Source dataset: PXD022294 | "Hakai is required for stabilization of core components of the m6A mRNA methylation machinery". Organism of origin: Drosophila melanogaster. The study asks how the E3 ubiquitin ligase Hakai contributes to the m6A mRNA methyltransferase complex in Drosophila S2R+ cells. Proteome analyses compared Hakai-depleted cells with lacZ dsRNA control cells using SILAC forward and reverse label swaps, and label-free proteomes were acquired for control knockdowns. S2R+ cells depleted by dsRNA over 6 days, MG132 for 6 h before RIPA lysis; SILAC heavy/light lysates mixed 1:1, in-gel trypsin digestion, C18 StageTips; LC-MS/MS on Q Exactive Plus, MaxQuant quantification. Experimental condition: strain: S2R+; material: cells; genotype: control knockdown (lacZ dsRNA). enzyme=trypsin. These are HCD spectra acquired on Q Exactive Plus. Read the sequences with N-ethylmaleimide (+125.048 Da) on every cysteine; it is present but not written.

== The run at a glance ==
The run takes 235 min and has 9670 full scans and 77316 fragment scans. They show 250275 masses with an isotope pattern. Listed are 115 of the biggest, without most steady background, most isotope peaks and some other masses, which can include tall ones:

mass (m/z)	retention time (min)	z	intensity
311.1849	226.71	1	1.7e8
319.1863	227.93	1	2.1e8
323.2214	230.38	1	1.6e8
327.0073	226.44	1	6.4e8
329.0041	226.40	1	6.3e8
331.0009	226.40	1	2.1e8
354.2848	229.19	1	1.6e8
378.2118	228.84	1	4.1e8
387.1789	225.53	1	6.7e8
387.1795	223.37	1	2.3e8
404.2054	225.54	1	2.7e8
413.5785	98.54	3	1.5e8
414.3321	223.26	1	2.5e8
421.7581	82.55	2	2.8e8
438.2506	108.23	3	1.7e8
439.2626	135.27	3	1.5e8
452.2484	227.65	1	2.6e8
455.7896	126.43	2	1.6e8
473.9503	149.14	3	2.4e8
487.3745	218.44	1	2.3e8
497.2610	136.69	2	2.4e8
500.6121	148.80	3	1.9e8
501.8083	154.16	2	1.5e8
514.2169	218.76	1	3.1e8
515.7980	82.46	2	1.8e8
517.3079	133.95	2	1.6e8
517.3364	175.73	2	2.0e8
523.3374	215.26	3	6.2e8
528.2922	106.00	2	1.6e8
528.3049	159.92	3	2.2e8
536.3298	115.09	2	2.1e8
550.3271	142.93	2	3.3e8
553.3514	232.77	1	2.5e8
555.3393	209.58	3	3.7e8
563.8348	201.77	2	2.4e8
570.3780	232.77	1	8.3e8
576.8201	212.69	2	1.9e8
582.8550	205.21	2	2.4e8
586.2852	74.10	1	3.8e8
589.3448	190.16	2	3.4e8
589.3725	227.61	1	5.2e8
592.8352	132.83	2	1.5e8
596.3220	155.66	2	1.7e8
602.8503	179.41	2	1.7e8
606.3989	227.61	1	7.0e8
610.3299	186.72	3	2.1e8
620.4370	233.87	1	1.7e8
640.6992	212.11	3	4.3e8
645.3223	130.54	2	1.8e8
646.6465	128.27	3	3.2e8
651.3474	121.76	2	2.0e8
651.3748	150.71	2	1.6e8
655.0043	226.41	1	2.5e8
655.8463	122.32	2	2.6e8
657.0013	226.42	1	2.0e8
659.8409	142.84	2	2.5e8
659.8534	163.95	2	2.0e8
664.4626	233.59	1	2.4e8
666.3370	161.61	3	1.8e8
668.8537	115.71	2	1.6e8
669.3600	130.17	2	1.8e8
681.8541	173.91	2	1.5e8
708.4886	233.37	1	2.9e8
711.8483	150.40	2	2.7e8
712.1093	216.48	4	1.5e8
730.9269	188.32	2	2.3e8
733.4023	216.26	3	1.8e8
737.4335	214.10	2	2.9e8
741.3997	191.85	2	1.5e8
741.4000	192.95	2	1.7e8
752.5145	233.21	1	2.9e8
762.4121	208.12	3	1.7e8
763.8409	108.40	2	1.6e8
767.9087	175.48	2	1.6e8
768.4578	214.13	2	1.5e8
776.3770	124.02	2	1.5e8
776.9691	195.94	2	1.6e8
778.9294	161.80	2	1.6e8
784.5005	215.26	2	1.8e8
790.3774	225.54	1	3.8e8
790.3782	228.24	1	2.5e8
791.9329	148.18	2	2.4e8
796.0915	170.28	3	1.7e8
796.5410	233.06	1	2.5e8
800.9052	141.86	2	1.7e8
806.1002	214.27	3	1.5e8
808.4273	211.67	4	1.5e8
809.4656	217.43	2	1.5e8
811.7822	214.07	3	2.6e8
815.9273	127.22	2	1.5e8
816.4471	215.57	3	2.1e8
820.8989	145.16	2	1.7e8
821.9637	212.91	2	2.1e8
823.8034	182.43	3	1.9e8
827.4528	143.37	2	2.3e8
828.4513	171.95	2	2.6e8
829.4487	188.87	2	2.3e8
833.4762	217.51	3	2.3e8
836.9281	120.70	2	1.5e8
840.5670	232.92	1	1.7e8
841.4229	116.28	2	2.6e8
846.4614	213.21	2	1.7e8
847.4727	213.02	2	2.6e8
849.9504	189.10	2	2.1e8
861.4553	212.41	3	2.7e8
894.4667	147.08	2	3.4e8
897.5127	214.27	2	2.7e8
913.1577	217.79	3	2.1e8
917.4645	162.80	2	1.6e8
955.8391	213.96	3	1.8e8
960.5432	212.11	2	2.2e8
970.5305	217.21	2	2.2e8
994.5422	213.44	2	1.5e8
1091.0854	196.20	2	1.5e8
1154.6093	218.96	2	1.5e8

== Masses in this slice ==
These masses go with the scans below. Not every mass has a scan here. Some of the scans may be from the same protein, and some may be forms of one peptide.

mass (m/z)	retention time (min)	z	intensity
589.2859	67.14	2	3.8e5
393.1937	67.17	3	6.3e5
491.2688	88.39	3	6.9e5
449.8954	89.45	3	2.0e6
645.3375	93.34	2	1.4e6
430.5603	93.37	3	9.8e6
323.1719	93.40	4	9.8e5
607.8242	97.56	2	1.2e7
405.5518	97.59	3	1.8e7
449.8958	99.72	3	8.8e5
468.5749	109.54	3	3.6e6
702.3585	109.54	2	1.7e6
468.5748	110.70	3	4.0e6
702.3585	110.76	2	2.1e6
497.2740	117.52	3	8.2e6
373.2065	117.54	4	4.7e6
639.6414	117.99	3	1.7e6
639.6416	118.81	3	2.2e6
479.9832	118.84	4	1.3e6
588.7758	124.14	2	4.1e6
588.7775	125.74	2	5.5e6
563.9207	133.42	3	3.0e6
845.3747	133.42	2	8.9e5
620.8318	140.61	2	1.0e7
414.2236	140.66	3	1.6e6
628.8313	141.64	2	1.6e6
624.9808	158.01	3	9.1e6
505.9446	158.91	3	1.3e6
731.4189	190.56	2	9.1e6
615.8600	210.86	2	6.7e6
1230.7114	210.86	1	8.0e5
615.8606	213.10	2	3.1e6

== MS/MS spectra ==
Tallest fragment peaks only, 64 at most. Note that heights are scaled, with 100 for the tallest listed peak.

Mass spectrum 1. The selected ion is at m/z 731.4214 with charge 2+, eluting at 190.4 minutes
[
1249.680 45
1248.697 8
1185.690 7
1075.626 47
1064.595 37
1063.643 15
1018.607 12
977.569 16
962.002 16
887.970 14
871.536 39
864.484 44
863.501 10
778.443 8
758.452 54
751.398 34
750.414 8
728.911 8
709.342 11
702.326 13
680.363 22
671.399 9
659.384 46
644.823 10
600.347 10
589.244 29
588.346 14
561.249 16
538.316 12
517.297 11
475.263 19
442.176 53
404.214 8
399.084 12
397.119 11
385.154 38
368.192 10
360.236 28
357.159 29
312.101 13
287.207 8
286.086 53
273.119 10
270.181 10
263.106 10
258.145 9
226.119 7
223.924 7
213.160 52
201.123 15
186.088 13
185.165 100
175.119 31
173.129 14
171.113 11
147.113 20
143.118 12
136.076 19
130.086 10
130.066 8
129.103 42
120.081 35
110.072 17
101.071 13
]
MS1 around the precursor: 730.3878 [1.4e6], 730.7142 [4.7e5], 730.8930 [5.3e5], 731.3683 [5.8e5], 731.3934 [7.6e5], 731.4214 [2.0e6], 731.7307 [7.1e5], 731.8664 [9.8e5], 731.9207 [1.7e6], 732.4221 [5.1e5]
Annotated peaks: 147.113 [y1+ +K], 404.214 [y3+ +QQ(deam)], 517.297 [y4+ +L], 680.363 [y5+ +Y], 751.398 [y6+ +A], 864.484 [y7+ +I], 977.569 [y8+ +I], 1064.595 [y9+ +S], 1249.680 [y11+ +GQ], 213.160 [b2+ +LV], 270.181 [b3+ +G], 129.103 [y1-H2O+], 130.086 [y1-NH3+], 258.145 [y2-H2O+], 185.165 [a2+], 273.119 [int GQS], 101.071 [imm. Q], 136.076 [imm. Y]
Best match: LVGQSIIAYLQQ(deam)K
Match confidence: more likely than not, 65%
Alternatives: LVGQSIIAYLQ(deam)QK - less likely, 30%
Same sequence; the site is what is uncertain.
Protein: Coatomer subunit alpha (alphaCOP, Q9W0B8)

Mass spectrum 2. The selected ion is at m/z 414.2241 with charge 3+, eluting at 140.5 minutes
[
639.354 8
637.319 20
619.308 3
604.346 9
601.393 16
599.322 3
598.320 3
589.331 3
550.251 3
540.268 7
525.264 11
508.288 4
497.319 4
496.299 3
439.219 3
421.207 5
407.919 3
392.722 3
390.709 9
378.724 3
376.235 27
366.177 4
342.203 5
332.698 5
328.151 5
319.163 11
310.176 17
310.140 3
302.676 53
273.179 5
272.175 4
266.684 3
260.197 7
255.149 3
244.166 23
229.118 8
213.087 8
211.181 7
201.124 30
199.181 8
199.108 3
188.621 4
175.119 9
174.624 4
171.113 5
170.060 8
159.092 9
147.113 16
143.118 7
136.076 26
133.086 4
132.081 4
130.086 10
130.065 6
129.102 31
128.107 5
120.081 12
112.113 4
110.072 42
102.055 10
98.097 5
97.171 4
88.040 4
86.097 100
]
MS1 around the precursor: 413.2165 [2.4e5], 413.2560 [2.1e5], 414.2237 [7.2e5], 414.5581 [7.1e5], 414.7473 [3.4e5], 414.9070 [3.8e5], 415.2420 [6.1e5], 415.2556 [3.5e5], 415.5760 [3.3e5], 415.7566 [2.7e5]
Annotated peaks: 147.113 [y1+ +K], 310.176 [y2+ +Y], 439.219 [y3+ +E], 540.268 [y4+ +T], 637.319 [y5+ +P], 319.163 [y5++], 376.235 [b3+ +(+26)-VLH], 188.621 [b3++], 604.346 [b5+ +ID], 302.676 [b5++], 129.102 [y1-H2O+], 130.086 [y1-NH3+], 421.207 [y3-H2O+], 619.308 [y5-H2O+], 392.722 [b7-H2O++], 98.097 [a1+], 211.181 [a2+], 171.113 [int PT-CO], 199.108 [int PT], 201.124 [int ID-CO], 213.087 [int DP], 229.118 [int ID], 310.140 [int PTE-H2O], 328.151 [int PTE], 366.177 [int HID], 86.097 [imm. L/I], 88.040 [imm. D], 102.055 [imm. E], 110.072 [imm. H], 136.076 [imm. Y]
Best match: (+26)-VLHIDPTEYK
Match confidence: highly likely, 85%
Alternatives: something else - less likely, 15%
Protein: Coatomer subunit alpha (alphaCOP, Q9W0B8)

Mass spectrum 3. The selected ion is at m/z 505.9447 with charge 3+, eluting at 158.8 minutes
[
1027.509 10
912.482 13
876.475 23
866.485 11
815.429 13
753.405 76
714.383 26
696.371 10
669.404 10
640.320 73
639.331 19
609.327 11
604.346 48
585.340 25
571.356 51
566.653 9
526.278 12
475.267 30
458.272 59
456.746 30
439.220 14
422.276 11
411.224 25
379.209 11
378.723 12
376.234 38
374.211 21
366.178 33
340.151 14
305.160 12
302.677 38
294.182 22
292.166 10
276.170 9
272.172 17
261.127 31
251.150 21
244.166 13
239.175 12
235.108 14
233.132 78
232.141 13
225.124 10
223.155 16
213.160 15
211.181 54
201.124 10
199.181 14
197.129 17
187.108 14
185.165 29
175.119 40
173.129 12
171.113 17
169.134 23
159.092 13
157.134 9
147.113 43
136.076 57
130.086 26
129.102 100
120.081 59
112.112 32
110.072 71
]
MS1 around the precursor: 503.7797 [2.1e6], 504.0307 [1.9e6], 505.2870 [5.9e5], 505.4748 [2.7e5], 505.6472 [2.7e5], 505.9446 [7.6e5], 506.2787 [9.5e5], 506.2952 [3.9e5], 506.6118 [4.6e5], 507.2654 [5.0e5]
Relative to scan 2, this peptide measures about 275.16 Da heavier. Shared peaks include scan 2's b3+, b5+, b5++ and y1+. Shifted by that mass, divided by the ion's charge: that scan's y2+ to 585.340 (y4+ here), y3+ to 714.383 (y5+ here), y4+ to 815.429 (y6+ here), y5+ to 912.482 (y7+ here), y5++ to 456.746 (y7++ here).
Annotated peaks: 147.113 [y1+ +K], 294.182 [y2+ +F], 422.276 [y3+ +K], 585.340 [y4+ +Y], 714.383 [y5+ +E], 815.429 [y6+ +T], 912.482 [y7+ +P], 456.746 [y7++], 1027.509 [y8+ +D], 639.331 [y10++ +HI], 239.175 [b2+ +(+26)-VL], 376.234 [b3+ +H], 604.346 [b5+ +ID], 302.677 [b5++], 129.102 [y1-H2O+], 130.086 [y1-NH3+], 276.170 [y2-H2O+], 696.371 [y5-H2O+], 211.181 [a2+], 366.178 [int HID], 110.072 [imm. H], 120.081 [imm. F], 136.076 [imm. Y]
Best match: (+26)-VLHIDPTEYKFK
Match confidence: highly likely, 85%
Alternatives: something else - less likely, 15%
Protein: Coatomer subunit alpha (alphaCOP, Q9W0B8)

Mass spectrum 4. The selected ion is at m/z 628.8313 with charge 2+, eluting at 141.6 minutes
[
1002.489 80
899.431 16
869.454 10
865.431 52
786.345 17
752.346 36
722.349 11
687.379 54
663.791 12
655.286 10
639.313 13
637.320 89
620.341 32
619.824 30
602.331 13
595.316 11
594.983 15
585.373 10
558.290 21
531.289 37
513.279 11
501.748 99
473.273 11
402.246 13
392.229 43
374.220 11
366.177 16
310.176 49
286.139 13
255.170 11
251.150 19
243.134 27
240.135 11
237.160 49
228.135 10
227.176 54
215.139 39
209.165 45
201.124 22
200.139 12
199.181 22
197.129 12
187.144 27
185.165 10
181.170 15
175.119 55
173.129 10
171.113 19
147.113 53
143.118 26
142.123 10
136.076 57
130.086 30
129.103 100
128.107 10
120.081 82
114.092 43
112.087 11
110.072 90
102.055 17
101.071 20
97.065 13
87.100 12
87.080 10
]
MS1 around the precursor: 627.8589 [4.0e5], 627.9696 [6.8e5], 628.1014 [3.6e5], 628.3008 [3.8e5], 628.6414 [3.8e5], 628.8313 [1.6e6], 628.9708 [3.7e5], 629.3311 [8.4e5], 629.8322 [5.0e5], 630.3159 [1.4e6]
Relative to scan 2, the neutral mass is about 16.00 Da heavier. Shared peaks include scan 2's y1+, y2+ and y5+. Moved by the same mass: scan 2's b3+ to 392.229, b5+ to 620.341.
Annotated peaks: 147.113 [y1+ +K], 310.176 [y2+ +Y], 637.320 [y5+ +PTE], 752.346 [y6+ +D], 865.431 [y7+ +I], 1002.489 [y8+ +H], 501.748 [y8++], 558.290 [y9++ +L], 255.170 [b2+ +(ac)-VL], 392.229 [b3+ +H], 620.341 [b5+ +ID], 129.103 [y1-H2O+], 130.086 [y1-NH3+], 237.160 [b2-H2O+], 374.220 [b3-H2O+], 602.331 [b5-H2O+], 114.092 [a1+], 227.176 [a2+], 619.824 [p-H2O++], 251.150 [int LH], 366.177 [int HID], 102.055 [imm. E], 110.072 [imm. H], 136.076 [imm. Y]
Best match: (ac)-VLHIDPTEYK
Match confidence: highly likely, 85%
Alternatives: something else - less likely, 15%
Protein: Coatomer subunit alpha (alphaCOP, Q9W0B8)

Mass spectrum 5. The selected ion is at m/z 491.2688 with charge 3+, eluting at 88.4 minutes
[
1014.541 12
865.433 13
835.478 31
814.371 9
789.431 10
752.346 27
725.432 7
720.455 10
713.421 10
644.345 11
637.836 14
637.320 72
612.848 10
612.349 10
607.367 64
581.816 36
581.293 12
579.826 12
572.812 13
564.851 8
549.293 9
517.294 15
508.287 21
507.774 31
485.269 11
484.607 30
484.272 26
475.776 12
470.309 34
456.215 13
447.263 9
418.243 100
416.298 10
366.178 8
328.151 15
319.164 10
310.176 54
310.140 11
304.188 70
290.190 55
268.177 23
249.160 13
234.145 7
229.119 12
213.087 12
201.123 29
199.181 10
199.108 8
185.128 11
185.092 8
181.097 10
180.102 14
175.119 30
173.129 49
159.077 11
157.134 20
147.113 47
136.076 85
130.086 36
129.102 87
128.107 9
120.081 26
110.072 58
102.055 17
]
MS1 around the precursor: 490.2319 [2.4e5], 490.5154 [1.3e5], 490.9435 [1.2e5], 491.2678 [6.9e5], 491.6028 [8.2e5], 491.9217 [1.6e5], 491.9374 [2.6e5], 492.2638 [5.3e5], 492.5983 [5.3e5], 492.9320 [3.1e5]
Against scan 4, this peptide measures about 215.14 Da heavier. Recurring here: that scan's y1+, y2+, y5+, y6+ and y7+. Shifted by that mass: scan 4's b2+ to 470.309 (b4+ here), b3+ to 607.367 (b5+ here), b5+ to 835.478 (b7+ here).
Annotated peaks: 147.113 [y1+ +K], 310.176 [y2+ +Y], 637.320 [y5+ +PTE], 319.164 [y5++], 752.346 [y6+ +D], 865.433 [y7+ +I], 470.309 [b4+], 607.367 [b5+ +H], 304.188 [b5++], 720.455 [b6+ +I], 835.478 [b7+ +D], 418.243 [b7++], 517.294 [b9++ +PT], 581.816 [b10++ +E], 129.102 [y1-H2O+], 130.086 [y1-NH3+], 508.287 [b9-H2O++], 572.812 [b10-H2O++], 485.269 [p-H2O+++], 181.097 [int PT-H2O], 185.092 [int DP-CO], 199.108 [int PT], 201.123 [int ID-CO], 213.087 [int DP], 229.119 [int ID], 310.140 [int PTE-H2O], 328.151 [int PTE], 366.178 [int HID], 102.055 [imm. E], 110.072 [imm. H], 136.076 [imm. Y]
Best match: TRVLHIDPTEYK
Match confidence: almost certain, 98%
Protein: Coatomer subunit alpha (alphaCOP, Q9W0B8)

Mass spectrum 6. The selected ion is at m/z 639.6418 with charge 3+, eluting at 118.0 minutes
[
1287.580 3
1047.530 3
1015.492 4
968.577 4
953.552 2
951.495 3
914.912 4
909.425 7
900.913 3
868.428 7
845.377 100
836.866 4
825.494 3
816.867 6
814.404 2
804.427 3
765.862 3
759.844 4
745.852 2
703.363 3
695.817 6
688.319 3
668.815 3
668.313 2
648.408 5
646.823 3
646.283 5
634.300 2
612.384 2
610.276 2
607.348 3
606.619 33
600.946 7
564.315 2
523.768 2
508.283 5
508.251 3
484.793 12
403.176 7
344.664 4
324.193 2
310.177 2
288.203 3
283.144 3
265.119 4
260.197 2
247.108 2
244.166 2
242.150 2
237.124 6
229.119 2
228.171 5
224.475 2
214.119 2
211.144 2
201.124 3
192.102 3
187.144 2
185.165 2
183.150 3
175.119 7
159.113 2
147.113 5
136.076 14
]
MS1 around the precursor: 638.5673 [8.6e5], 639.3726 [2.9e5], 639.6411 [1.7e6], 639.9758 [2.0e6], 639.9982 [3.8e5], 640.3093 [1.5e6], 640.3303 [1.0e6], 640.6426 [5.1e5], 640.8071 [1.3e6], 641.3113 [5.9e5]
Annotated peaks: 175.119 [y1+ +R], 403.176 [y2+ +C], 688.319 [y4+ +RE], 344.664 [y4++], 646.283 [y8++], 695.817 [y9++ +V], 759.844 [y10++ +Q], 816.867 [y11++ +N], 845.377 [y12++ +G], 909.425 [y13++ +K], 606.619 [y13+++], 228.171 [b2+ +VK], 836.866 [y12-NH3++], 900.913 [y13-NH3++], 211.144 [b2-NH3+], 201.124 [int LD-CO], 229.119 [int LD]
Best match: VKGNQVFCLDRECR
Match confidence: almost certain, 99%
Protein: Coatomer subunit alpha (alphaCOP, Q9W0B8)

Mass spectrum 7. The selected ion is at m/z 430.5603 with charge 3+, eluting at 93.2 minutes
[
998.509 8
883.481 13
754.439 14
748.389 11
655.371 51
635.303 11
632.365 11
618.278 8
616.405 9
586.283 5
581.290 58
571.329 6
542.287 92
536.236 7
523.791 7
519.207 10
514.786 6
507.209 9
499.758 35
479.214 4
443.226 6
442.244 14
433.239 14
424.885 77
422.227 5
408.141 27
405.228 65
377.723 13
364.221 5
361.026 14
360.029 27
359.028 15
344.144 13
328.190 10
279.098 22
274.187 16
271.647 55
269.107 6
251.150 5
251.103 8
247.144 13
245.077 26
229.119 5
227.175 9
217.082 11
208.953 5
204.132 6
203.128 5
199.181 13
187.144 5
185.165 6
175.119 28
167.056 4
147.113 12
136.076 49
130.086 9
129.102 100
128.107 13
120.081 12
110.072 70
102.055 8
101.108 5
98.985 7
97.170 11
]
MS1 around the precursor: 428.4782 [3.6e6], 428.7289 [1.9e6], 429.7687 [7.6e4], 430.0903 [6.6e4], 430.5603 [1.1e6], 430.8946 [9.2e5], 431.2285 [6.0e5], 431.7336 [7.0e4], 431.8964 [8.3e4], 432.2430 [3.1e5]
Annotated peaks: 175.119 [y1+ +R], 274.187 [y2+ +V], 405.228 [y3+ +M], 542.287 [y4+ +H], 271.647 [y4++], 655.371 [y5+ +L], 328.190 [y5++], 754.439 [y6+ +V], 377.723 [y6++], 883.481 [y7+ +E], 442.244 [y7++], 998.509 [y8+ +D], 499.758 [y8++], 581.290 [y9++ +Y], 536.236 [b4+], 635.303 [b5+ +V], 748.389 [b6+ +L], 443.226 [b7++ +H], 433.239 [y7-H2O++], 519.207 [b4-NH3+], 618.278 [b5-NH3+], 101.108 [a1+], 424.885 [p-NH3+++], 217.082 [int DE-CO], 229.119 [int EV], 245.077 [int DE], 251.103 [int YD-CO], 251.150 [int LH], 269.107 [int HM], 279.098 [int YD], 344.144 [int DEV], 408.141 [int YDE], 507.209 [int YDEV], 102.055 [imm. E], 110.072 [imm. H], 136.076 [imm. Y]
Best match: KYDEVLHMVR
Match confidence: almost certain, 99%
Protein: Coatomer subunit alpha (alphaCOP, Q9W0B8)

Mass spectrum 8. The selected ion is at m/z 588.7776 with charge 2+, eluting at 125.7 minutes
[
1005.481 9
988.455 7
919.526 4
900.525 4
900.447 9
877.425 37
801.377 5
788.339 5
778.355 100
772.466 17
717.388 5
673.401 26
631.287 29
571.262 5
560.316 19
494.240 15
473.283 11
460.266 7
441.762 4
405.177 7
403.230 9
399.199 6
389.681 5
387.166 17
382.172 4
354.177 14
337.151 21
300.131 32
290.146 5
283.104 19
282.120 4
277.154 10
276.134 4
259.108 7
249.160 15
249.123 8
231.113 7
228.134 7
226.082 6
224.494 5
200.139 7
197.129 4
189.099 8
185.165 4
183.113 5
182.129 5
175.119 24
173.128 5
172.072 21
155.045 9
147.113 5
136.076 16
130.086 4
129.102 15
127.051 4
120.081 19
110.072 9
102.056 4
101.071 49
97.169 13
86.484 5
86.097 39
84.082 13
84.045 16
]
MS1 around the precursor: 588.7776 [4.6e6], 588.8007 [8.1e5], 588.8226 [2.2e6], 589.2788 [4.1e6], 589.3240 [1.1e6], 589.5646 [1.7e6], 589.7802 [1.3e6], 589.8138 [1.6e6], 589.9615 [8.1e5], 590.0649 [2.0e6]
Annotated peaks: 175.119 [y1+ +R], 290.146 [y2+ +D], 403.230 [y3+ +L], 631.287 [y4+ +C], 778.355 [y5+ +F], 389.681 [y5++], 877.425 [y6+ +V], 1005.481 [y7+ +Q], 172.072 [b2+ +GN], 300.131 [b3+ +Q], 399.199 [b4+ +V], 988.455 [y7-NH3+], 494.240 [y7-H2O++], 155.045 [b2-NH3+], 282.120 [b3-H2O+], 283.104 [b3-NH3+], 382.172 [b4-NH3+], 200.139 [int QV-CO], 228.134 [int QV], 84.045 [imm. Q-NH3], 86.097 [imm. L/I], 101.071 [imm. Q], 120.081 [imm. F]
Best match: GNQVFCLDR
Match confidence: almost certain, 99%
Protein: Coatomer subunit alpha (alphaCOP, Q9W0B8)

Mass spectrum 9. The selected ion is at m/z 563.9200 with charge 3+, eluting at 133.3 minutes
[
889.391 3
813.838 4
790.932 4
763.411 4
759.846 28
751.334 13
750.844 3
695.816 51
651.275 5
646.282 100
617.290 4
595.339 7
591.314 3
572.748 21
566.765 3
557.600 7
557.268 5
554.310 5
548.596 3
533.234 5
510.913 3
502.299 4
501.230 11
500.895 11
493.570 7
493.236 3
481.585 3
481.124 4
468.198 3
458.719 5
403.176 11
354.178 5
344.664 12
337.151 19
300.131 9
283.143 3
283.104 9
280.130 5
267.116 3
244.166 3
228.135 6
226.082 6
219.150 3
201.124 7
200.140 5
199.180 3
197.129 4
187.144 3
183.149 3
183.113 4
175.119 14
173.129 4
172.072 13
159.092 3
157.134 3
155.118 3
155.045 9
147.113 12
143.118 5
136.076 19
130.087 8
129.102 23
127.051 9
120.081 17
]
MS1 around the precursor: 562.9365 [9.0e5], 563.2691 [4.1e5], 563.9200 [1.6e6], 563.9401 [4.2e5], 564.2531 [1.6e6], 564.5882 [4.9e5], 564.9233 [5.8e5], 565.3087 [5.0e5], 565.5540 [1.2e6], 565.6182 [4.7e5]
Relative to scan 6, this peptide measures about 227.17 Da lighter. Shared peaks include scan 6's y1+, y2+, y4++, y8++, y9++ and y10++.
Annotated peaks: 175.119 [y1+ +R], 403.176 [y2+ +C], 344.664 [y4++ +RE], 458.719 [y6++ +LD], 572.748 [y7++ +C], 646.282 [y8++ +F], 695.816 [y9++ +V], 759.846 [y10++ +Q], 172.072 [b2+ +GN], 300.131 [b3+ +Q], 750.844 [y10-H2O++], 751.334 [y10-NH3++], 155.045 [b2-NH3+], 283.104 [b3-NH3+], 200.140 [int QV-CO], 228.135 [int QV], 120.081 [imm. F]
Best match: GNQVFCLDRECR
Match confidence: almost certain, 99%
Protein: Coatomer subunit alpha (alphaCOP, Q9W0B8)

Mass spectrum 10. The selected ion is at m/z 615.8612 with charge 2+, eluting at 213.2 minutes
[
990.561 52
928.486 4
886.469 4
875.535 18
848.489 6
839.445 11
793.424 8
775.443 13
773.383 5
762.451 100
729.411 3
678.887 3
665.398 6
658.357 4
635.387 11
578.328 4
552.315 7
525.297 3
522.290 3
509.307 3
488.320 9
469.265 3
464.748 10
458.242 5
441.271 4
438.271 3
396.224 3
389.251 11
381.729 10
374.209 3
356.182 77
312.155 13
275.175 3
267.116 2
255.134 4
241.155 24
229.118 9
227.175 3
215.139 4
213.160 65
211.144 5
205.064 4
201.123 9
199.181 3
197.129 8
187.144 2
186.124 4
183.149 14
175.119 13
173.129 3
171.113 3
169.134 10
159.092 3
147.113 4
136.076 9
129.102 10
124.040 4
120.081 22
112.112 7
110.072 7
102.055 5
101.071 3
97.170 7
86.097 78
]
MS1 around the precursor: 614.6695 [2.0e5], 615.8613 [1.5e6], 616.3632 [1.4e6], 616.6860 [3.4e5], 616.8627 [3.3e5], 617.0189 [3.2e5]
Annotated peaks: 175.119 [y1+ +R], 389.251 [y3+ +LT], 552.315 [y4+ +Y], 665.398 [y5+ +I], 762.451 [y6+ +P], 381.729 [y6++], 875.535 [y7+ +L], 438.271 [y7++], 990.561 [y8+ +D], 241.155 [b2+ +(+26)-TL], 356.182 [b3+ +D], 469.265 [b4+ +L], 213.160 [a2+], 441.271 [a4+], 183.149 [int LP-CO], 187.144 [int LT-CO], 197.129 [int LT-H2O], 201.123 [int LD-CO], 211.144 [int LP], 215.139 [int LT], 229.118 [int LD], 374.209 [int PIY], 86.097 [imm. L/I], 136.076 [imm. Y]
Best match: (+26)-TLDLPIYLTR
Match confidence: more likely than not, 70%
Alternatives: something else - less likely, 30%
Protein: Coatomer subunit alpha (alphaCOP, Q9W0B8), if the peptide is right

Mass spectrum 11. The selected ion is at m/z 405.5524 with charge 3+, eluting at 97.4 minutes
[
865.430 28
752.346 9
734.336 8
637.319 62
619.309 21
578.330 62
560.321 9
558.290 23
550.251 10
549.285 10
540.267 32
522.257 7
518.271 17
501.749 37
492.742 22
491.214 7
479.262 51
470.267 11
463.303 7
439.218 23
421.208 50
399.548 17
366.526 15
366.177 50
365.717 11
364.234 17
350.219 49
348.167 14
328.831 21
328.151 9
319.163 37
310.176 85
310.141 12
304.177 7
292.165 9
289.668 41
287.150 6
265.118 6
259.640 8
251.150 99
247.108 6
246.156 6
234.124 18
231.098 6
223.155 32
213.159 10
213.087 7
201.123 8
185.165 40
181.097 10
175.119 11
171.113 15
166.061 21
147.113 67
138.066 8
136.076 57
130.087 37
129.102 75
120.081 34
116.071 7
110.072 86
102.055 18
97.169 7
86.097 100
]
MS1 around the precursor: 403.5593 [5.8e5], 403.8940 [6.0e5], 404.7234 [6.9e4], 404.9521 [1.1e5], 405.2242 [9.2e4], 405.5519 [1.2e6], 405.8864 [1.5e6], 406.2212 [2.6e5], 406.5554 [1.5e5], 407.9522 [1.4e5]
Relative to scan 2, the neutral mass is about 26.02 Da lighter. Recurring here: scan 2's y1+, y2+, y3+, y4+, y5+ and y5++. Moved by the same mass, divided by the ion's charge: that scan's b3+ to 350.219, b5+ to 578.330, b5++ to 289.668.
Annotated peaks: 147.113 [y1+ +K], 310.176 [y2+ +Y], 439.218 [y3+ +E], 540.267 [y4+ +T], 637.319 [y5+ +P], 319.163 [y5++], 752.346 [y6+ +D], 865.430 [y7+ +I], 501.749 [y8++ +H], 558.290 [y9++ +L], 213.159 [b2+ +VL], 350.219 [b3+ +H], 463.303 [b4+ +I], 578.330 [b5+ +D], 289.668 [b5++], 129.102 [y1-H2O+], 130.087 [y1-NH3+], 292.165 [y2-H2O+], 421.208 [y3-H2O+], 522.257 [y4-H2O+], 619.309 [y5-H2O+], 734.336 [y6-H2O+], 492.742 [y8-H2O++], 549.285 [y9-H2O++], 560.321 [b5-H2O+], 185.165 [a2+], 399.548 [p-H2O+++], 213.087 [int DP], 223.155 [int LH-CO], 231.098 [int TE], 251.150 [int LH], 310.141 [int PTE-H2O], 328.151 [int PTE], 364.234 [int LHI], 366.177 [int HID], 479.262 [int LHID], 491.214 [int PTEY], 86.097 [imm. L/I], 102.055 [imm. E], 110.072 [imm. H], 136.076 [imm. Y]
Best match: VLHIDPTEYK
Match confidence: almost certain, 99%
Protein: Coatomer subunit alpha (alphaCOP, Q9W0B8)

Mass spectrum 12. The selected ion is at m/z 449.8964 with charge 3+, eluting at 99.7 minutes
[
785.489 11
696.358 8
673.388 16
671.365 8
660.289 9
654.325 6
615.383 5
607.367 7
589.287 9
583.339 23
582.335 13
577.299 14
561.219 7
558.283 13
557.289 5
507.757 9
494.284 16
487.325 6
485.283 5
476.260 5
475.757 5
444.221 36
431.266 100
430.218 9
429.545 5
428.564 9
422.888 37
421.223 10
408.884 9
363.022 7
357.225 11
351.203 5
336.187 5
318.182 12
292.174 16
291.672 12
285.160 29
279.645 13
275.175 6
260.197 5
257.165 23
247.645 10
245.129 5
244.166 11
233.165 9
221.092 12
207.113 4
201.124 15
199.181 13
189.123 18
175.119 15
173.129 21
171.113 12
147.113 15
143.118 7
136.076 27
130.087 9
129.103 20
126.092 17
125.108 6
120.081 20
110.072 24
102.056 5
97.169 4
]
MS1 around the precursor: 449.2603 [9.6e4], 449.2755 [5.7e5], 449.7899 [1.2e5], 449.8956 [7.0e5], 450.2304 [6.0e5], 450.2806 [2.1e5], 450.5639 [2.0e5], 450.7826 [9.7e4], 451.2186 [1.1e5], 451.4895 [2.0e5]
Annotated peaks: 175.119 [y1+ +R], 421.223 [y3+ +M(ox)V], 558.283 [y4+ +H], 279.645 [y4++], 671.365 [y5+ +L], 336.187 [y5++], 507.757 [y8++ +DEV], 589.287 [y9++ +Y], 171.113 [b1+ +(ac)-K], 357.225 [y3-CH4SO+], 494.284 [y4-CH4SO+], 247.645 [y4-CH4SO++], 607.367 [y5-CH4SO+], 475.757 [y8-CH4SO++], 557.289 [y9-CH4SO++], 561.219 [b4-NH3+], 660.289 [b5-NH3+], 143.118 [a1+], 428.564 [p-CH4SO+++], 444.221 [p-NH3+++], 102.056 [imm. E], 110.072 [imm. H], 136.076 [imm. Y], 476.260 [y8-CH4SO++ isotope]
Best match: (ac)-KYDEVLHM(ox)VR
Match confidence: highly likely, 85%
Alternatives: something else - less likely, 15%
Protein: Coatomer subunit alpha (alphaCOP, Q9W0B8)

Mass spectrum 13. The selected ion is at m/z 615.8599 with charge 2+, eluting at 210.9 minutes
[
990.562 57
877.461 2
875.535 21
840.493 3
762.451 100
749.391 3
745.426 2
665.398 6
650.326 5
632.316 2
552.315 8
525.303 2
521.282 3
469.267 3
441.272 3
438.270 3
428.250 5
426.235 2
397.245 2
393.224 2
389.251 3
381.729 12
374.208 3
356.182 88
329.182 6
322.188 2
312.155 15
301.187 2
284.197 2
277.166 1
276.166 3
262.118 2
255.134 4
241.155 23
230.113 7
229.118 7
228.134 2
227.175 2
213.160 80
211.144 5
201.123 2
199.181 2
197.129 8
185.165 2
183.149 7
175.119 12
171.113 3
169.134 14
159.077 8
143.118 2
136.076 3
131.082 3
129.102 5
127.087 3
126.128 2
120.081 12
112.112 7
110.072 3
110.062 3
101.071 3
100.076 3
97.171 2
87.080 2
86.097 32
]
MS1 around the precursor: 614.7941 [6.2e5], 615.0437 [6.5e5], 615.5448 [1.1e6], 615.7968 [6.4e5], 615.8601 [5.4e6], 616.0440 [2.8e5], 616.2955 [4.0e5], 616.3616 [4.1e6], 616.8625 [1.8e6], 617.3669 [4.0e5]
Annotated peaks: 175.119 [y1+ +R], 276.166 [y2+ +T], 389.251 [y3+ +L], 552.315 [y4+ +Y], 665.398 [y5+ +I], 762.451 [y6+ +P], 381.729 [y6++], 875.535 [y7+ +L], 438.270 [y7++], 990.562 [y8+ +D], 241.155 [b2+ +(+26)-TL], 356.182 [b3+ +D], 469.267 [b4+ +L], 745.426 [y6-NH3+], 100.076 [a1+], 213.160 [a2+], 441.272 [a4+], 183.149 [int LP-CO], 201.123 [int LD-CO], 211.144 [int LP], 229.118 [int LD], 374.208 [int PIY], 86.097 [imm. L/I], 136.076 [imm. Y]
Best match: (+26)-TLDLPIYLTR
Match confidence: highly likely, 85%
Alternatives: something else - less likely, 15%
Protein: Coatomer subunit alpha (alphaCOP, Q9W0B8)

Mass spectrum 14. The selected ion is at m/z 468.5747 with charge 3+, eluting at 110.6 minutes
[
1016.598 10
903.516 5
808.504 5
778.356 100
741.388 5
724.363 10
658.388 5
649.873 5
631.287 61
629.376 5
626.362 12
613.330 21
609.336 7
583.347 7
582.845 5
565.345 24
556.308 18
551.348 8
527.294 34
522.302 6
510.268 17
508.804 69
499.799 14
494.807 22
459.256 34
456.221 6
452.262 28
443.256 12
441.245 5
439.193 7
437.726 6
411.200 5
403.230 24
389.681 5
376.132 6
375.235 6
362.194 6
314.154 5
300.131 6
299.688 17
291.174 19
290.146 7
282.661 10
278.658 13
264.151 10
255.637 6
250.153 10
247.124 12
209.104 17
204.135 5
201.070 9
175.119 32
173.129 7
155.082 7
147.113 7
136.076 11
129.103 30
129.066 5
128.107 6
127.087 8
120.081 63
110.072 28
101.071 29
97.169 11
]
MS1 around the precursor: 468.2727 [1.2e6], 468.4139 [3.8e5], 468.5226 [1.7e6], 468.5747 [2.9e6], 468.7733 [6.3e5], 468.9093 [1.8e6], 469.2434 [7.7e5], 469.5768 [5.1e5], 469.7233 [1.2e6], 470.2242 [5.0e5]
Against scan 8, this peptide measures about 227.16 Da heavier. Recurring here: that scan's y1+, y2+, y3+, y4+, y5+ and y5++. Shifted by that mass: that scan's b3+ to 527.294 (b5+ here), b4+ to 626.362 (b6+ here).
Annotated peaks: 175.119 [y1+ +R], 290.146 [y2+ +D], 403.230 [y3+ +L], 631.287 [y4+ +C], 778.356 [y5+ +F], 389.681 [y5++], 527.294 [b5+], 264.151 [b5++], 626.362 [b6+ +V], 510.268 [b5-NH3+], 255.637 [b5-NH3++], 609.336 [b6-NH3+], 300.131 [int GNQ], 101.071 [imm. Q], 120.081 [imm. F]
Best match: VKGNQVFCLDR
Match confidence: almost certain, 99%
Protein: Coatomer subunit alpha (alphaCOP, Q9W0B8)
Likely interfering peptide: HALQRPLSLIQGPPGTGK (4+, m/z 468.27): 147.113 [y1+], 204.135 [y2+], 209.104 [b2+], 459.256 [y5+], 556.308 [y6+], 613.330 [y7+], 741.388 [y8+], 903.516 [b8+], 1016.598 [b9+]

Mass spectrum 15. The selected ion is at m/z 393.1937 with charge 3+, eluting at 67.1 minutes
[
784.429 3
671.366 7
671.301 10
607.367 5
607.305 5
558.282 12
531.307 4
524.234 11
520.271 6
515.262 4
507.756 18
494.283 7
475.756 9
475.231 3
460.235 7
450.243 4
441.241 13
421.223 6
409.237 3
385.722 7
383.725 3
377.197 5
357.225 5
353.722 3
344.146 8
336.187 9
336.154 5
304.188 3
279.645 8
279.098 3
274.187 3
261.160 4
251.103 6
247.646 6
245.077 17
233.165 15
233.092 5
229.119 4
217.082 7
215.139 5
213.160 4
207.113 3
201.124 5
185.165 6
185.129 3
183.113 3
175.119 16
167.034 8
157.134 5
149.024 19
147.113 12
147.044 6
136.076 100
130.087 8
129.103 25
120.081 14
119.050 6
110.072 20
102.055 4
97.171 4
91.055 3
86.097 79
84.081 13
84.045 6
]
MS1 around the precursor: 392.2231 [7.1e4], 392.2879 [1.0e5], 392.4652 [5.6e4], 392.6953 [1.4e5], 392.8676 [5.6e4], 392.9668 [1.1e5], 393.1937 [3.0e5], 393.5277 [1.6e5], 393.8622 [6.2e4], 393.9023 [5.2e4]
Relative to scan 12, the neutral mass is about 170.11 Da lighter. The peaks in common include that scan's y1+, y3+, y4+, y4++, y5+, y5++ and y8++.
Annotated peaks: 175.119 [y1+ +R], 274.187 [y2+ +V], 421.223 [y3+ +M(ox)], 558.282 [y4+ +H], 279.645 [y4++], 671.366 [y5+ +L], 336.187 [y5++], 385.722 [y6++ +V], 450.243 [y7++ +E], 507.756 [y8++ +D], 279.098 [b2+ +YD], 357.225 [y3-CH4SO+], 494.283 [y4-CH4SO+], 247.646 [y4-CH4SO++], 607.367 [y5-CH4SO+], 304.188 [y5-CH4SO++], 353.722 [y6-CH4SO++], 441.241 [y7-H2O++], 475.756 [y8-CH4SO++], 251.103 [a2+], 185.165 [int VL-CO], 201.124 [int EV-CO], 213.160 [int VL], 217.082 [int DE-CO], 229.119 [int EV], 245.077 [int DE], 344.146 [int DEV], 84.045 [imm. E-H2O], 86.097 [imm. L/I], 102.055 [imm. E], 110.072 [imm. H], 136.076 [imm. Y]
Best match: YDEVLHM(ox)VR
Match confidence: almost certain, 99%
Protein: Coatomer subunit alpha (alphaCOP, Q9W0B8)

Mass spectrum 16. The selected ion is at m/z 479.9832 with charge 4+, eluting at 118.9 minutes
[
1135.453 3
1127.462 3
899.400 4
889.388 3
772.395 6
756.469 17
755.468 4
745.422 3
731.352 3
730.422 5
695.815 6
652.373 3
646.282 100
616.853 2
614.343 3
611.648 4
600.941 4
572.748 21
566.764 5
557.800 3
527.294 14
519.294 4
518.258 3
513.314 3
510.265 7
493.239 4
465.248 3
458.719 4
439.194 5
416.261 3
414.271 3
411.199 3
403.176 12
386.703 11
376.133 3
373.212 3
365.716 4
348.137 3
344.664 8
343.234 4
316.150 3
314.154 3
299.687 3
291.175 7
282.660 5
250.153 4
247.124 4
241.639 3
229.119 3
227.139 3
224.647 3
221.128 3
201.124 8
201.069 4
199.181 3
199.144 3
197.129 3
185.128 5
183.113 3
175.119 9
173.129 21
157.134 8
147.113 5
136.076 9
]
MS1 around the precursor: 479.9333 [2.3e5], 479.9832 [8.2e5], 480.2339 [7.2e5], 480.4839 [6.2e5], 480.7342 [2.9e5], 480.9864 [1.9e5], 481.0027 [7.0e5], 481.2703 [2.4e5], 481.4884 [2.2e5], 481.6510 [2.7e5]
The same neutral mass as scan 6, in a different charge state. Shared peaks include that scan's y1+, y2+, y4++, y8++ and y9++.
Annotated peaks: 175.119 [y1+ +R], 403.176 [y2+ +C], 344.664 [y4++ +RE], 458.719 [y6++ +LD], 572.748 [y7++ +C], 646.282 [y8++ +F], 695.815 [y9++ +V], 527.294 [b5+], 899.400 [y6-NH3+], 1127.462 [y7-NH3+], 510.265 [b5-NH3+], 201.124 [int LD-CO], 229.119 [int LD], 348.137 [int FC-CO], 376.133 [int FC]
Best match: VKGNQVFCLDRECR
Match confidence: almost certain, 99%
Protein: Coatomer subunit alpha (alphaCOP, Q9W0B8)

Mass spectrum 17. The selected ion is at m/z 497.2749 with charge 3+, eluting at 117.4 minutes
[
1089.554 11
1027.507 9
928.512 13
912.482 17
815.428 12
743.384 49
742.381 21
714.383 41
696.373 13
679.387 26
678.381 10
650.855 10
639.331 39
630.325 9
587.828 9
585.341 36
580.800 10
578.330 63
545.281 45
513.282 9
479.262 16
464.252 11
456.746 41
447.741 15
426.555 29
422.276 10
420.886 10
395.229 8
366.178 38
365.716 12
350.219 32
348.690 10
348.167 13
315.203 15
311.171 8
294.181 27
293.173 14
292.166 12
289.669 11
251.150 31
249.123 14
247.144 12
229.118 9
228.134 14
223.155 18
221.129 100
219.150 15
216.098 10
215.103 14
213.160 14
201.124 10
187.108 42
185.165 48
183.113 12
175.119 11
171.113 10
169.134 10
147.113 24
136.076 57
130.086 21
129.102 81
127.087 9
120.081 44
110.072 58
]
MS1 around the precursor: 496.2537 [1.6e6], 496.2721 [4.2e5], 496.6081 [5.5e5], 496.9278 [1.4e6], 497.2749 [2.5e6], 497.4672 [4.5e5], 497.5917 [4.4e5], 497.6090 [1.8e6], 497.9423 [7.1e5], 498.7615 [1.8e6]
Relative to scan 3, the neutral mass is about 26.01 Da lighter. The peaks in common include scan 3's y3+, y4+, y5+, y6+, y7+, y7++, y8+ and y10++. Shifted by that mass, divided by the ion's charge: that scan's b2+ to 213.160, b3+ to 350.219, b5+ to 578.330, b5++ to 289.669.
Annotated peaks: 147.113 [y1+ +K], 294.181 [y2+ +F], 422.276 [y3+ +K], 585.341 [y4+ +Y], 293.173 [y4++], 714.383 [y5+ +E], 815.428 [y6+ +T], 912.482 [y7+ +P], 456.746 [y7++], 1027.507 [y8+ +D], 639.331 [y10++ +HI], 426.555 [y10+++], 464.252 [y11+++ +L], 213.160 [b2+ +VL], 350.219 [b3+ +H], 578.330 [b5+ +ID], 289.669 [b5++], 129.102 [y1-H2O+], 130.086 [y1-NH3+], 696.373 [y5-H2O+], 348.690 [y5-H2O++], 447.741 [y7-H2O++], 630.325 [y10-H2O++], 185.165 [a2+], 201.124 [int ID-CO], 223.155 [int LH-CO], 229.118 [int ID], 251.150 [int LH], 292.166 [int YK], 366.178 [int HID], 479.262 [int LHID], 110.072 [imm. H], 120.081 [imm. F], 136.076 [imm. Y]
Best match: VLHIDPTEYKFK
Match confidence: almost certain, 99%
Protein: Coatomer subunit alpha (alphaCOP, Q9W0B8)

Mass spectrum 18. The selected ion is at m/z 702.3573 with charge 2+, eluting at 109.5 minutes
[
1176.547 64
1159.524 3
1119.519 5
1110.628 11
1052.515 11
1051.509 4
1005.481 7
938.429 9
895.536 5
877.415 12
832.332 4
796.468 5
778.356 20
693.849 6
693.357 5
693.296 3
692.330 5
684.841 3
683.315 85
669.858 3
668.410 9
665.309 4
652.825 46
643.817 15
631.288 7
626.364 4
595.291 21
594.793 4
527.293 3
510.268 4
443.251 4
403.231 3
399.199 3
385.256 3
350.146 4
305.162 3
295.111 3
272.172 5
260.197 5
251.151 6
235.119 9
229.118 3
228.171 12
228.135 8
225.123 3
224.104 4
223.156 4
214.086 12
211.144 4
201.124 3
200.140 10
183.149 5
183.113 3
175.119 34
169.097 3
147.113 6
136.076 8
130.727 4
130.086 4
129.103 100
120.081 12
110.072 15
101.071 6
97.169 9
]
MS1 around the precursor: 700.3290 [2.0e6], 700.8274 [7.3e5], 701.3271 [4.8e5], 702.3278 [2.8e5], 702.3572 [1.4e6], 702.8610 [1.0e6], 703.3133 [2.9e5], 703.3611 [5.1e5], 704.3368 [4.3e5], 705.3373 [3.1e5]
Same neutral mass as scan 14, in a different charge state. Recurring here: scan 14's b5+, b6+, y1+, y3+, y4+ and y5+.
Annotated peaks: 175.119 [y1+ +R], 403.231 [y3+ +LD], 631.288 [y4+ +C], 778.356 [y5+ +F], 1005.481 [y7+ +QV], 1119.519 [y8+ +N], 1176.547 [y9+ +G], 652.825 [y10++ +K], 228.171 [b2+ +VK], 527.293 [b5+ +GNQ], 626.364 [b6+ +V], 1159.524 [y9-NH3+], 643.817 [y10-H2O++], 211.144 [b2-NH3+], 510.268 [b5-NH3+], 693.357 [p-H2O++], 693.849 [p-NH3++], 399.199 [int GNQV], 101.071 [imm. Q], 120.081 [imm. F]
Best match: VKGNQVFCLDR
Match confidence: almost certain, 99%
Protein: Coatomer subunit alpha (alphaCOP, Q9W0B8)

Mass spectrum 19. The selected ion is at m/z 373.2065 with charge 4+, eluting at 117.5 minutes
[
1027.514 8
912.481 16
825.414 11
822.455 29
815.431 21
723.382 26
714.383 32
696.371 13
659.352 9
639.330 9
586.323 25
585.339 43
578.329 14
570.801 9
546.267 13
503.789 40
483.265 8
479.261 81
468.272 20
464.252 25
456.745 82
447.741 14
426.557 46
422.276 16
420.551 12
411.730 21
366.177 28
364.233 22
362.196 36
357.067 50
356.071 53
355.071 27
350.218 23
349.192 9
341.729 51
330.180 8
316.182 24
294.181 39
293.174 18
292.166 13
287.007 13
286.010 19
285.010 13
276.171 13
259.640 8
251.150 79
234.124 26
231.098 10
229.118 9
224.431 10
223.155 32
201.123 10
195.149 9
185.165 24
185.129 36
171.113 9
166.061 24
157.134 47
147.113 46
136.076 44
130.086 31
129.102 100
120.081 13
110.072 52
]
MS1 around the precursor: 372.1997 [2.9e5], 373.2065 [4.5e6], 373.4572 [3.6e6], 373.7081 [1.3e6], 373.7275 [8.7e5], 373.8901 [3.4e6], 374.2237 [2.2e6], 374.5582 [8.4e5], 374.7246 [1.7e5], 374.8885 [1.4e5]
The same neutral mass as scan 17, at another charge and at about the same time. The peaks in common include that scan's y5+, y6+, y7+, y7++, y8+, y10++, y10+++ and y11+++.
Annotated peaks: 147.113 [y1+ +K], 294.181 [y2+ +F], 422.276 [y3+ +K], 585.339 [y4+ +Y], 293.174 [y4++], 714.383 [y5+ +E], 815.431 [y6+ +T], 912.481 [y7+ +P], 456.745 [y7++], 1027.514 [y8+ +D], 570.801 [y9++ +I], 639.330 [y10++ +H], 426.557 [y10+++], 464.252 [y11+++ +L], 350.218 [b3+ +VLH], 578.329 [b5+ +ID], 129.102 [y1-H2O+], 130.086 [y1-NH3+], 276.171 [y2-H2O+], 696.371 [y5-H2O+], 447.741 [y7-H2O++], 195.149 [b2-H2O+], 185.165 [a2+], 364.233 [int LHI], 366.177 [int HID], 479.261 [int LHID], 110.072 [imm. H], 120.081 [imm. F], 136.076 [imm. Y]
Best match: VLHIDPTEYKFK
Match confidence: almost certain, 99%
Protein: Coatomer subunit alpha (alphaCOP, Q9W0B8)

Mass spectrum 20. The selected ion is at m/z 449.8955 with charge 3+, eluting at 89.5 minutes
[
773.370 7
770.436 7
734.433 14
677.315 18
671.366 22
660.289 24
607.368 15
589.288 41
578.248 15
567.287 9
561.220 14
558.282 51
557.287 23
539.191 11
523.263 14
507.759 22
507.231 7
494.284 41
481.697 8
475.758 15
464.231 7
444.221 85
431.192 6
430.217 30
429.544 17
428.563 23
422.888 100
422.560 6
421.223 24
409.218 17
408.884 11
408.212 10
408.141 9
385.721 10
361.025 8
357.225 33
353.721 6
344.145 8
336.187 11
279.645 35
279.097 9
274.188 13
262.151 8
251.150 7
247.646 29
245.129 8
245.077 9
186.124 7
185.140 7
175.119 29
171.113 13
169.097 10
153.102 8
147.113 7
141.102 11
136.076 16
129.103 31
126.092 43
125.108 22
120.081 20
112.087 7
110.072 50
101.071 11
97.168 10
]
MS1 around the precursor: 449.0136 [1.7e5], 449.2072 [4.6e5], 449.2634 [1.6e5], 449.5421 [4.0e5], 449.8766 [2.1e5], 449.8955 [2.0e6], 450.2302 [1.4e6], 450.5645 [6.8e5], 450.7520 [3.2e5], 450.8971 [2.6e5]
The same precursor as scan 12, but 10 min earlier. Shared peaks include scan 12's y1+, y3+, y4+, y4++, y5+, y5++, y8++ and y9++.
Annotated peaks: 175.119 [y1+ +R], 274.188 [y2+ +V], 421.223 [y3+ +M(ox)], 558.282 [y4+ +H], 279.645 [y4++], 671.366 [y5+ +L], 336.187 [y5++], 770.436 [y6+ +V], 385.721 [y6++], 507.759 [y8++ +DE], 589.288 [y9++ +Y], 171.113 [b1+ +(ac)-K], 578.248 [b4+ +YDE], 677.315 [b5+ +V], 464.231 [b7++ +LH], 357.225 [y3-CH4SO+], 494.284 [y4-CH4SO+], 247.646 [y4-CH4SO++], 607.368 [y5-CH4SO+], 353.721 [y6-CH4SO++], 475.758 [y8-CH4SO++], 557.287 [y9-CH4SO++], 431.192 [b3-H2O+], 561.220 [b4-NH3+], 660.289 [b5-NH3+], 773.370 [b6-NH3+], 428.563 [p-CH4SO+++], 444.221 [p-NH3+++], 245.077 [int DE], 251.150 [int LH], 279.097 [int YD], 344.145 [int DEV], 408.141 [int YDE], 110.072 [imm. H], 112.087 [imm. R-NH3], 136.076 [imm. Y]
Best match: (ac)-KYDEVLHM(ox)VR
Match confidence: highly likely, 90%
Protein: Coatomer subunit alpha (alphaCOP, Q9W0B8)

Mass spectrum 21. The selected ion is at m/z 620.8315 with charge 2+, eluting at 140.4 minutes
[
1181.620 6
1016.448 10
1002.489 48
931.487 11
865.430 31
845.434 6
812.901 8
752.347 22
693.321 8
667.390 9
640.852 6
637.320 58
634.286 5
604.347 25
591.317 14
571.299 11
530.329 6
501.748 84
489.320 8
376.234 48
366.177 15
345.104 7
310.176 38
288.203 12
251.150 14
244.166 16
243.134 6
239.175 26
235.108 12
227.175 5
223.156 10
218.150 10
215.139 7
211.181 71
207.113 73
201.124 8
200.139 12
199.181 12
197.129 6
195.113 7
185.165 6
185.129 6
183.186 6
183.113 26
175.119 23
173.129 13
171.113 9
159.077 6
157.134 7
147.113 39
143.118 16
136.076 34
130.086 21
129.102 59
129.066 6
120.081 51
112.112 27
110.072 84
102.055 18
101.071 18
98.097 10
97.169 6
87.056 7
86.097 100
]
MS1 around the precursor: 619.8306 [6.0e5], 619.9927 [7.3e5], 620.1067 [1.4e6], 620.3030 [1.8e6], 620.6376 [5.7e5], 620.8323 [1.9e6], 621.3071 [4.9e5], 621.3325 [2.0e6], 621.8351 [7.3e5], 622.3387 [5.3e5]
Same neutral mass as scan 2, in a different charge state and at about the same time. Recurring here: that scan's b3+, b5+, y1+, y2+ and y5+.
Annotated peaks: 147.113 [y1+ +K], 310.176 [y2+ +Y], 637.320 [y5+ +PTE], 752.347 [y6+ +D], 865.430 [y7+ +I], 1002.489 [y8+ +H], 501.748 [y8++], 239.175 [b2+ +(+26)-VL], 376.234 [b3+ +H], 489.320 [b4+ +I], 604.347 [b5+ +D], 931.487 [b8+ +PTE], 129.102 [y1-H2O+], 130.086 [y1-NH3+], 98.097 [a1+], 211.181 [a2+], 223.156 [int LH-CO], 251.150 [int LH], 366.177 [int HID], 86.097 [imm. L/I], 102.055 [imm. E], 110.072 [imm. H], 136.076 [imm. Y]
Best match: (+26)-VLHIDPTEYK
Match confidence: more likely than not, 65%
Alternatives: something else - less likely, 35%
Protein: Coatomer subunit alpha (alphaCOP, Q9W0B8), if the peptide is right

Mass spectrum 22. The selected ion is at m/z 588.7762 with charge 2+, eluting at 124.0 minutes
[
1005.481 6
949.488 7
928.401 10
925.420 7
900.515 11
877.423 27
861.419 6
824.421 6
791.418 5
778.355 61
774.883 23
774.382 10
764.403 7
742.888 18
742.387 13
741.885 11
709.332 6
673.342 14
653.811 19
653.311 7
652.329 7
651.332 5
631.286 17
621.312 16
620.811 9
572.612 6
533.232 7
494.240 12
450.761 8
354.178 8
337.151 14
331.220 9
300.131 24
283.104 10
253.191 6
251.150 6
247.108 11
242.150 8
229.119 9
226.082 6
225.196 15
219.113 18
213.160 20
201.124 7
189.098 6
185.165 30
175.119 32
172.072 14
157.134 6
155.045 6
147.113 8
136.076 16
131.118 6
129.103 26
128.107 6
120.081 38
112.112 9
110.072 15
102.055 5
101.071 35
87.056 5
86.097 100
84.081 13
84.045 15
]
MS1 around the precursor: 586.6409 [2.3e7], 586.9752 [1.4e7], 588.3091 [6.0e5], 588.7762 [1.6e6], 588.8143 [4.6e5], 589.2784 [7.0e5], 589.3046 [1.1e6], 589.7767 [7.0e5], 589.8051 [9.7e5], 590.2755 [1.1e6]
Same precursor as scan 8, but 2 min earlier. Shared peaks include scan 8's b2+, b3+, y1+, y4+, y5+, y6+ and y7+.
Annotated peaks: 175.119 [y1+ +R], 631.286 [y4+ +CLD], 778.355 [y5+ +F], 877.423 [y6+ +V], 1005.481 [y7+ +Q], 172.072 [b2+ +GN], 300.131 [b3+ +Q], 494.240 [y7-H2O++], 155.045 [b2-NH3+], 283.104 [b3-NH3+], 84.045 [imm. Q-NH3], 86.097 [imm. L/I], 87.056 [imm. N], 101.071 [imm. Q], 120.081 [imm. F]
Best match: GNQVFCLDR
Match confidence: almost certain, 99%
Protein: Coatomer subunit alpha (alphaCOP, Q9W0B8)

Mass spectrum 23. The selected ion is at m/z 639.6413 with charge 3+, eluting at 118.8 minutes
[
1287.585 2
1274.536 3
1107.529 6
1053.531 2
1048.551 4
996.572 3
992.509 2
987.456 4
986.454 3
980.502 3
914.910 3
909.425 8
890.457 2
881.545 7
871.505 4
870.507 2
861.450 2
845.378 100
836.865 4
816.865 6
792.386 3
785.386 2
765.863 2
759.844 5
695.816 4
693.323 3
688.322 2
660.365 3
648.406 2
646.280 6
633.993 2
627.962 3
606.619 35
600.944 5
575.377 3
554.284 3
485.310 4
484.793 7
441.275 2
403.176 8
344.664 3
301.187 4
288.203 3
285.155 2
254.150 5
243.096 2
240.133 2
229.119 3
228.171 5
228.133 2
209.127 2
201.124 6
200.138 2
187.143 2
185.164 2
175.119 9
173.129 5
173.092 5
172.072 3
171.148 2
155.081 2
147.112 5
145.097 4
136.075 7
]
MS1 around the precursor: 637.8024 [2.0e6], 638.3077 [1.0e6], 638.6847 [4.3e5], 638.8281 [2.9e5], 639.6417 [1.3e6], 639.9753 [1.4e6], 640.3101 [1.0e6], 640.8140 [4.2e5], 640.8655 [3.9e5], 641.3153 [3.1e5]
The same precursor as scan 6. Shared peaks include that scan's y4++, y8++, y9++, y10++, y11++, y12++, y13++ and y13+++.
Annotated peaks: 175.119 [y1+ +R], 403.176 [y2+ +C], 688.322 [y4+ +RE], 344.664 [y4++], 646.280 [y8++], 695.816 [y9++ +V], 759.844 [y10++ +Q], 816.865 [y11++ +N], 845.378 [y12++ +G], 909.425 [y13++ +K], 606.619 [y13+++], 228.171 [b2+ +VK], 1274.536 [y8-NH3+], 836.865 [y12-NH3++], 172.072 [int GN], 200.138 [int QV-CO], 201.124 [int LD-CO], 228.133 [int QV], 229.119 [int LD]
Best match: VKGNQVFCLDRECR
Match confidence: almost certain, 99%
Protein: Coatomer subunit alpha (alphaCOP, Q9W0B8)

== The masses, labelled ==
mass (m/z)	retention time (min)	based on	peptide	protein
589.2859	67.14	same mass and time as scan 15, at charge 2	YDEVLHM(ox)VR	alphaCOP
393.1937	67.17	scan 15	YDEVLHM(ox)VR	alphaCOP
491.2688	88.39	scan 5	TRVLHIDPTEYK	alphaCOP
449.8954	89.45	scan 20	(ac)-KYDEVLHM(ox)VR	alphaCOP
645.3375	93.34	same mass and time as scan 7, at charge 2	KYDEVLHMVR	alphaCOP
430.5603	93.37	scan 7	KYDEVLHMVR	alphaCOP
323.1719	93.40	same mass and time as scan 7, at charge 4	KYDEVLHMVR	alphaCOP
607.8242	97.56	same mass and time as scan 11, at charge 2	VLHIDPTEYK	alphaCOP
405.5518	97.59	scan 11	VLHIDPTEYK	alphaCOP
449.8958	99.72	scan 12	(ac)-KYDEVLHM(ox)VR	alphaCOP
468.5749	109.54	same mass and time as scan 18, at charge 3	VKGNQVFCLDR	alphaCOP
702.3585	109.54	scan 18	VKGNQVFCLDR	alphaCOP
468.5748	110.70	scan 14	VKGNQVFCLDR	alphaCOP
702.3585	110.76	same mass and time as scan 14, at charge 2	VKGNQVFCLDR	alphaCOP
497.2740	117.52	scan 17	VLHIDPTEYKFK	alphaCOP
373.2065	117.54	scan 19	VLHIDPTEYKFK	alphaCOP
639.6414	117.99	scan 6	VKGNQVFCLDRECR	alphaCOP
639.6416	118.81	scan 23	VKGNQVFCLDRECR	alphaCOP
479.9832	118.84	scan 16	VKGNQVFCLDRECR	alphaCOP
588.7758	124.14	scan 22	GNQVFCLDR	alphaCOP
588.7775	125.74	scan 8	GNQVFCLDR	alphaCOP
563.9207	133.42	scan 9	GNQVFCLDRECR	alphaCOP
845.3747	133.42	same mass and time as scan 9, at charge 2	GNQVFCLDRECR	alphaCOP
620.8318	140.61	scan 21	(+26)-VLHIDPTEYK (uncertain)	alphaCOP, if the peptide is right
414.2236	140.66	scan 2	(+26)-VLHIDPTEYK	alphaCOP
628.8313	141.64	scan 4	(ac)-VLHIDPTEYK	alphaCOP
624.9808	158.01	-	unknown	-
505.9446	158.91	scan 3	(+26)-VLHIDPTEYKFK	alphaCOP
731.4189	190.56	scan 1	LVGQSIIAYLQQ(deam)K (site uncertain)	alphaCOP
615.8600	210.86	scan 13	(+26)-TLDLPIYLTR	alphaCOP
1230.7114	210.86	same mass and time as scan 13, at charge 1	(+26)-TLDLPIYLTR	alphaCOP
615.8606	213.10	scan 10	(+26)-TLDLPIYLTR (uncertain)	alphaCOP, if the peptide is right

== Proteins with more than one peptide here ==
- Scans 1, 2, 3, 4, 5, 6, 7, 8, 9, 11, 12, 13, 14, 15, 16, 17, 18, 19, 20, 22 and 23: 11 peptides of Coatomer subunit alpha (alphaCOP, Q9W0B8). These scans cover residues 562-599, 606-615 and 619-631 of its 1234 residues. Scans 10 and 21 may belong here too.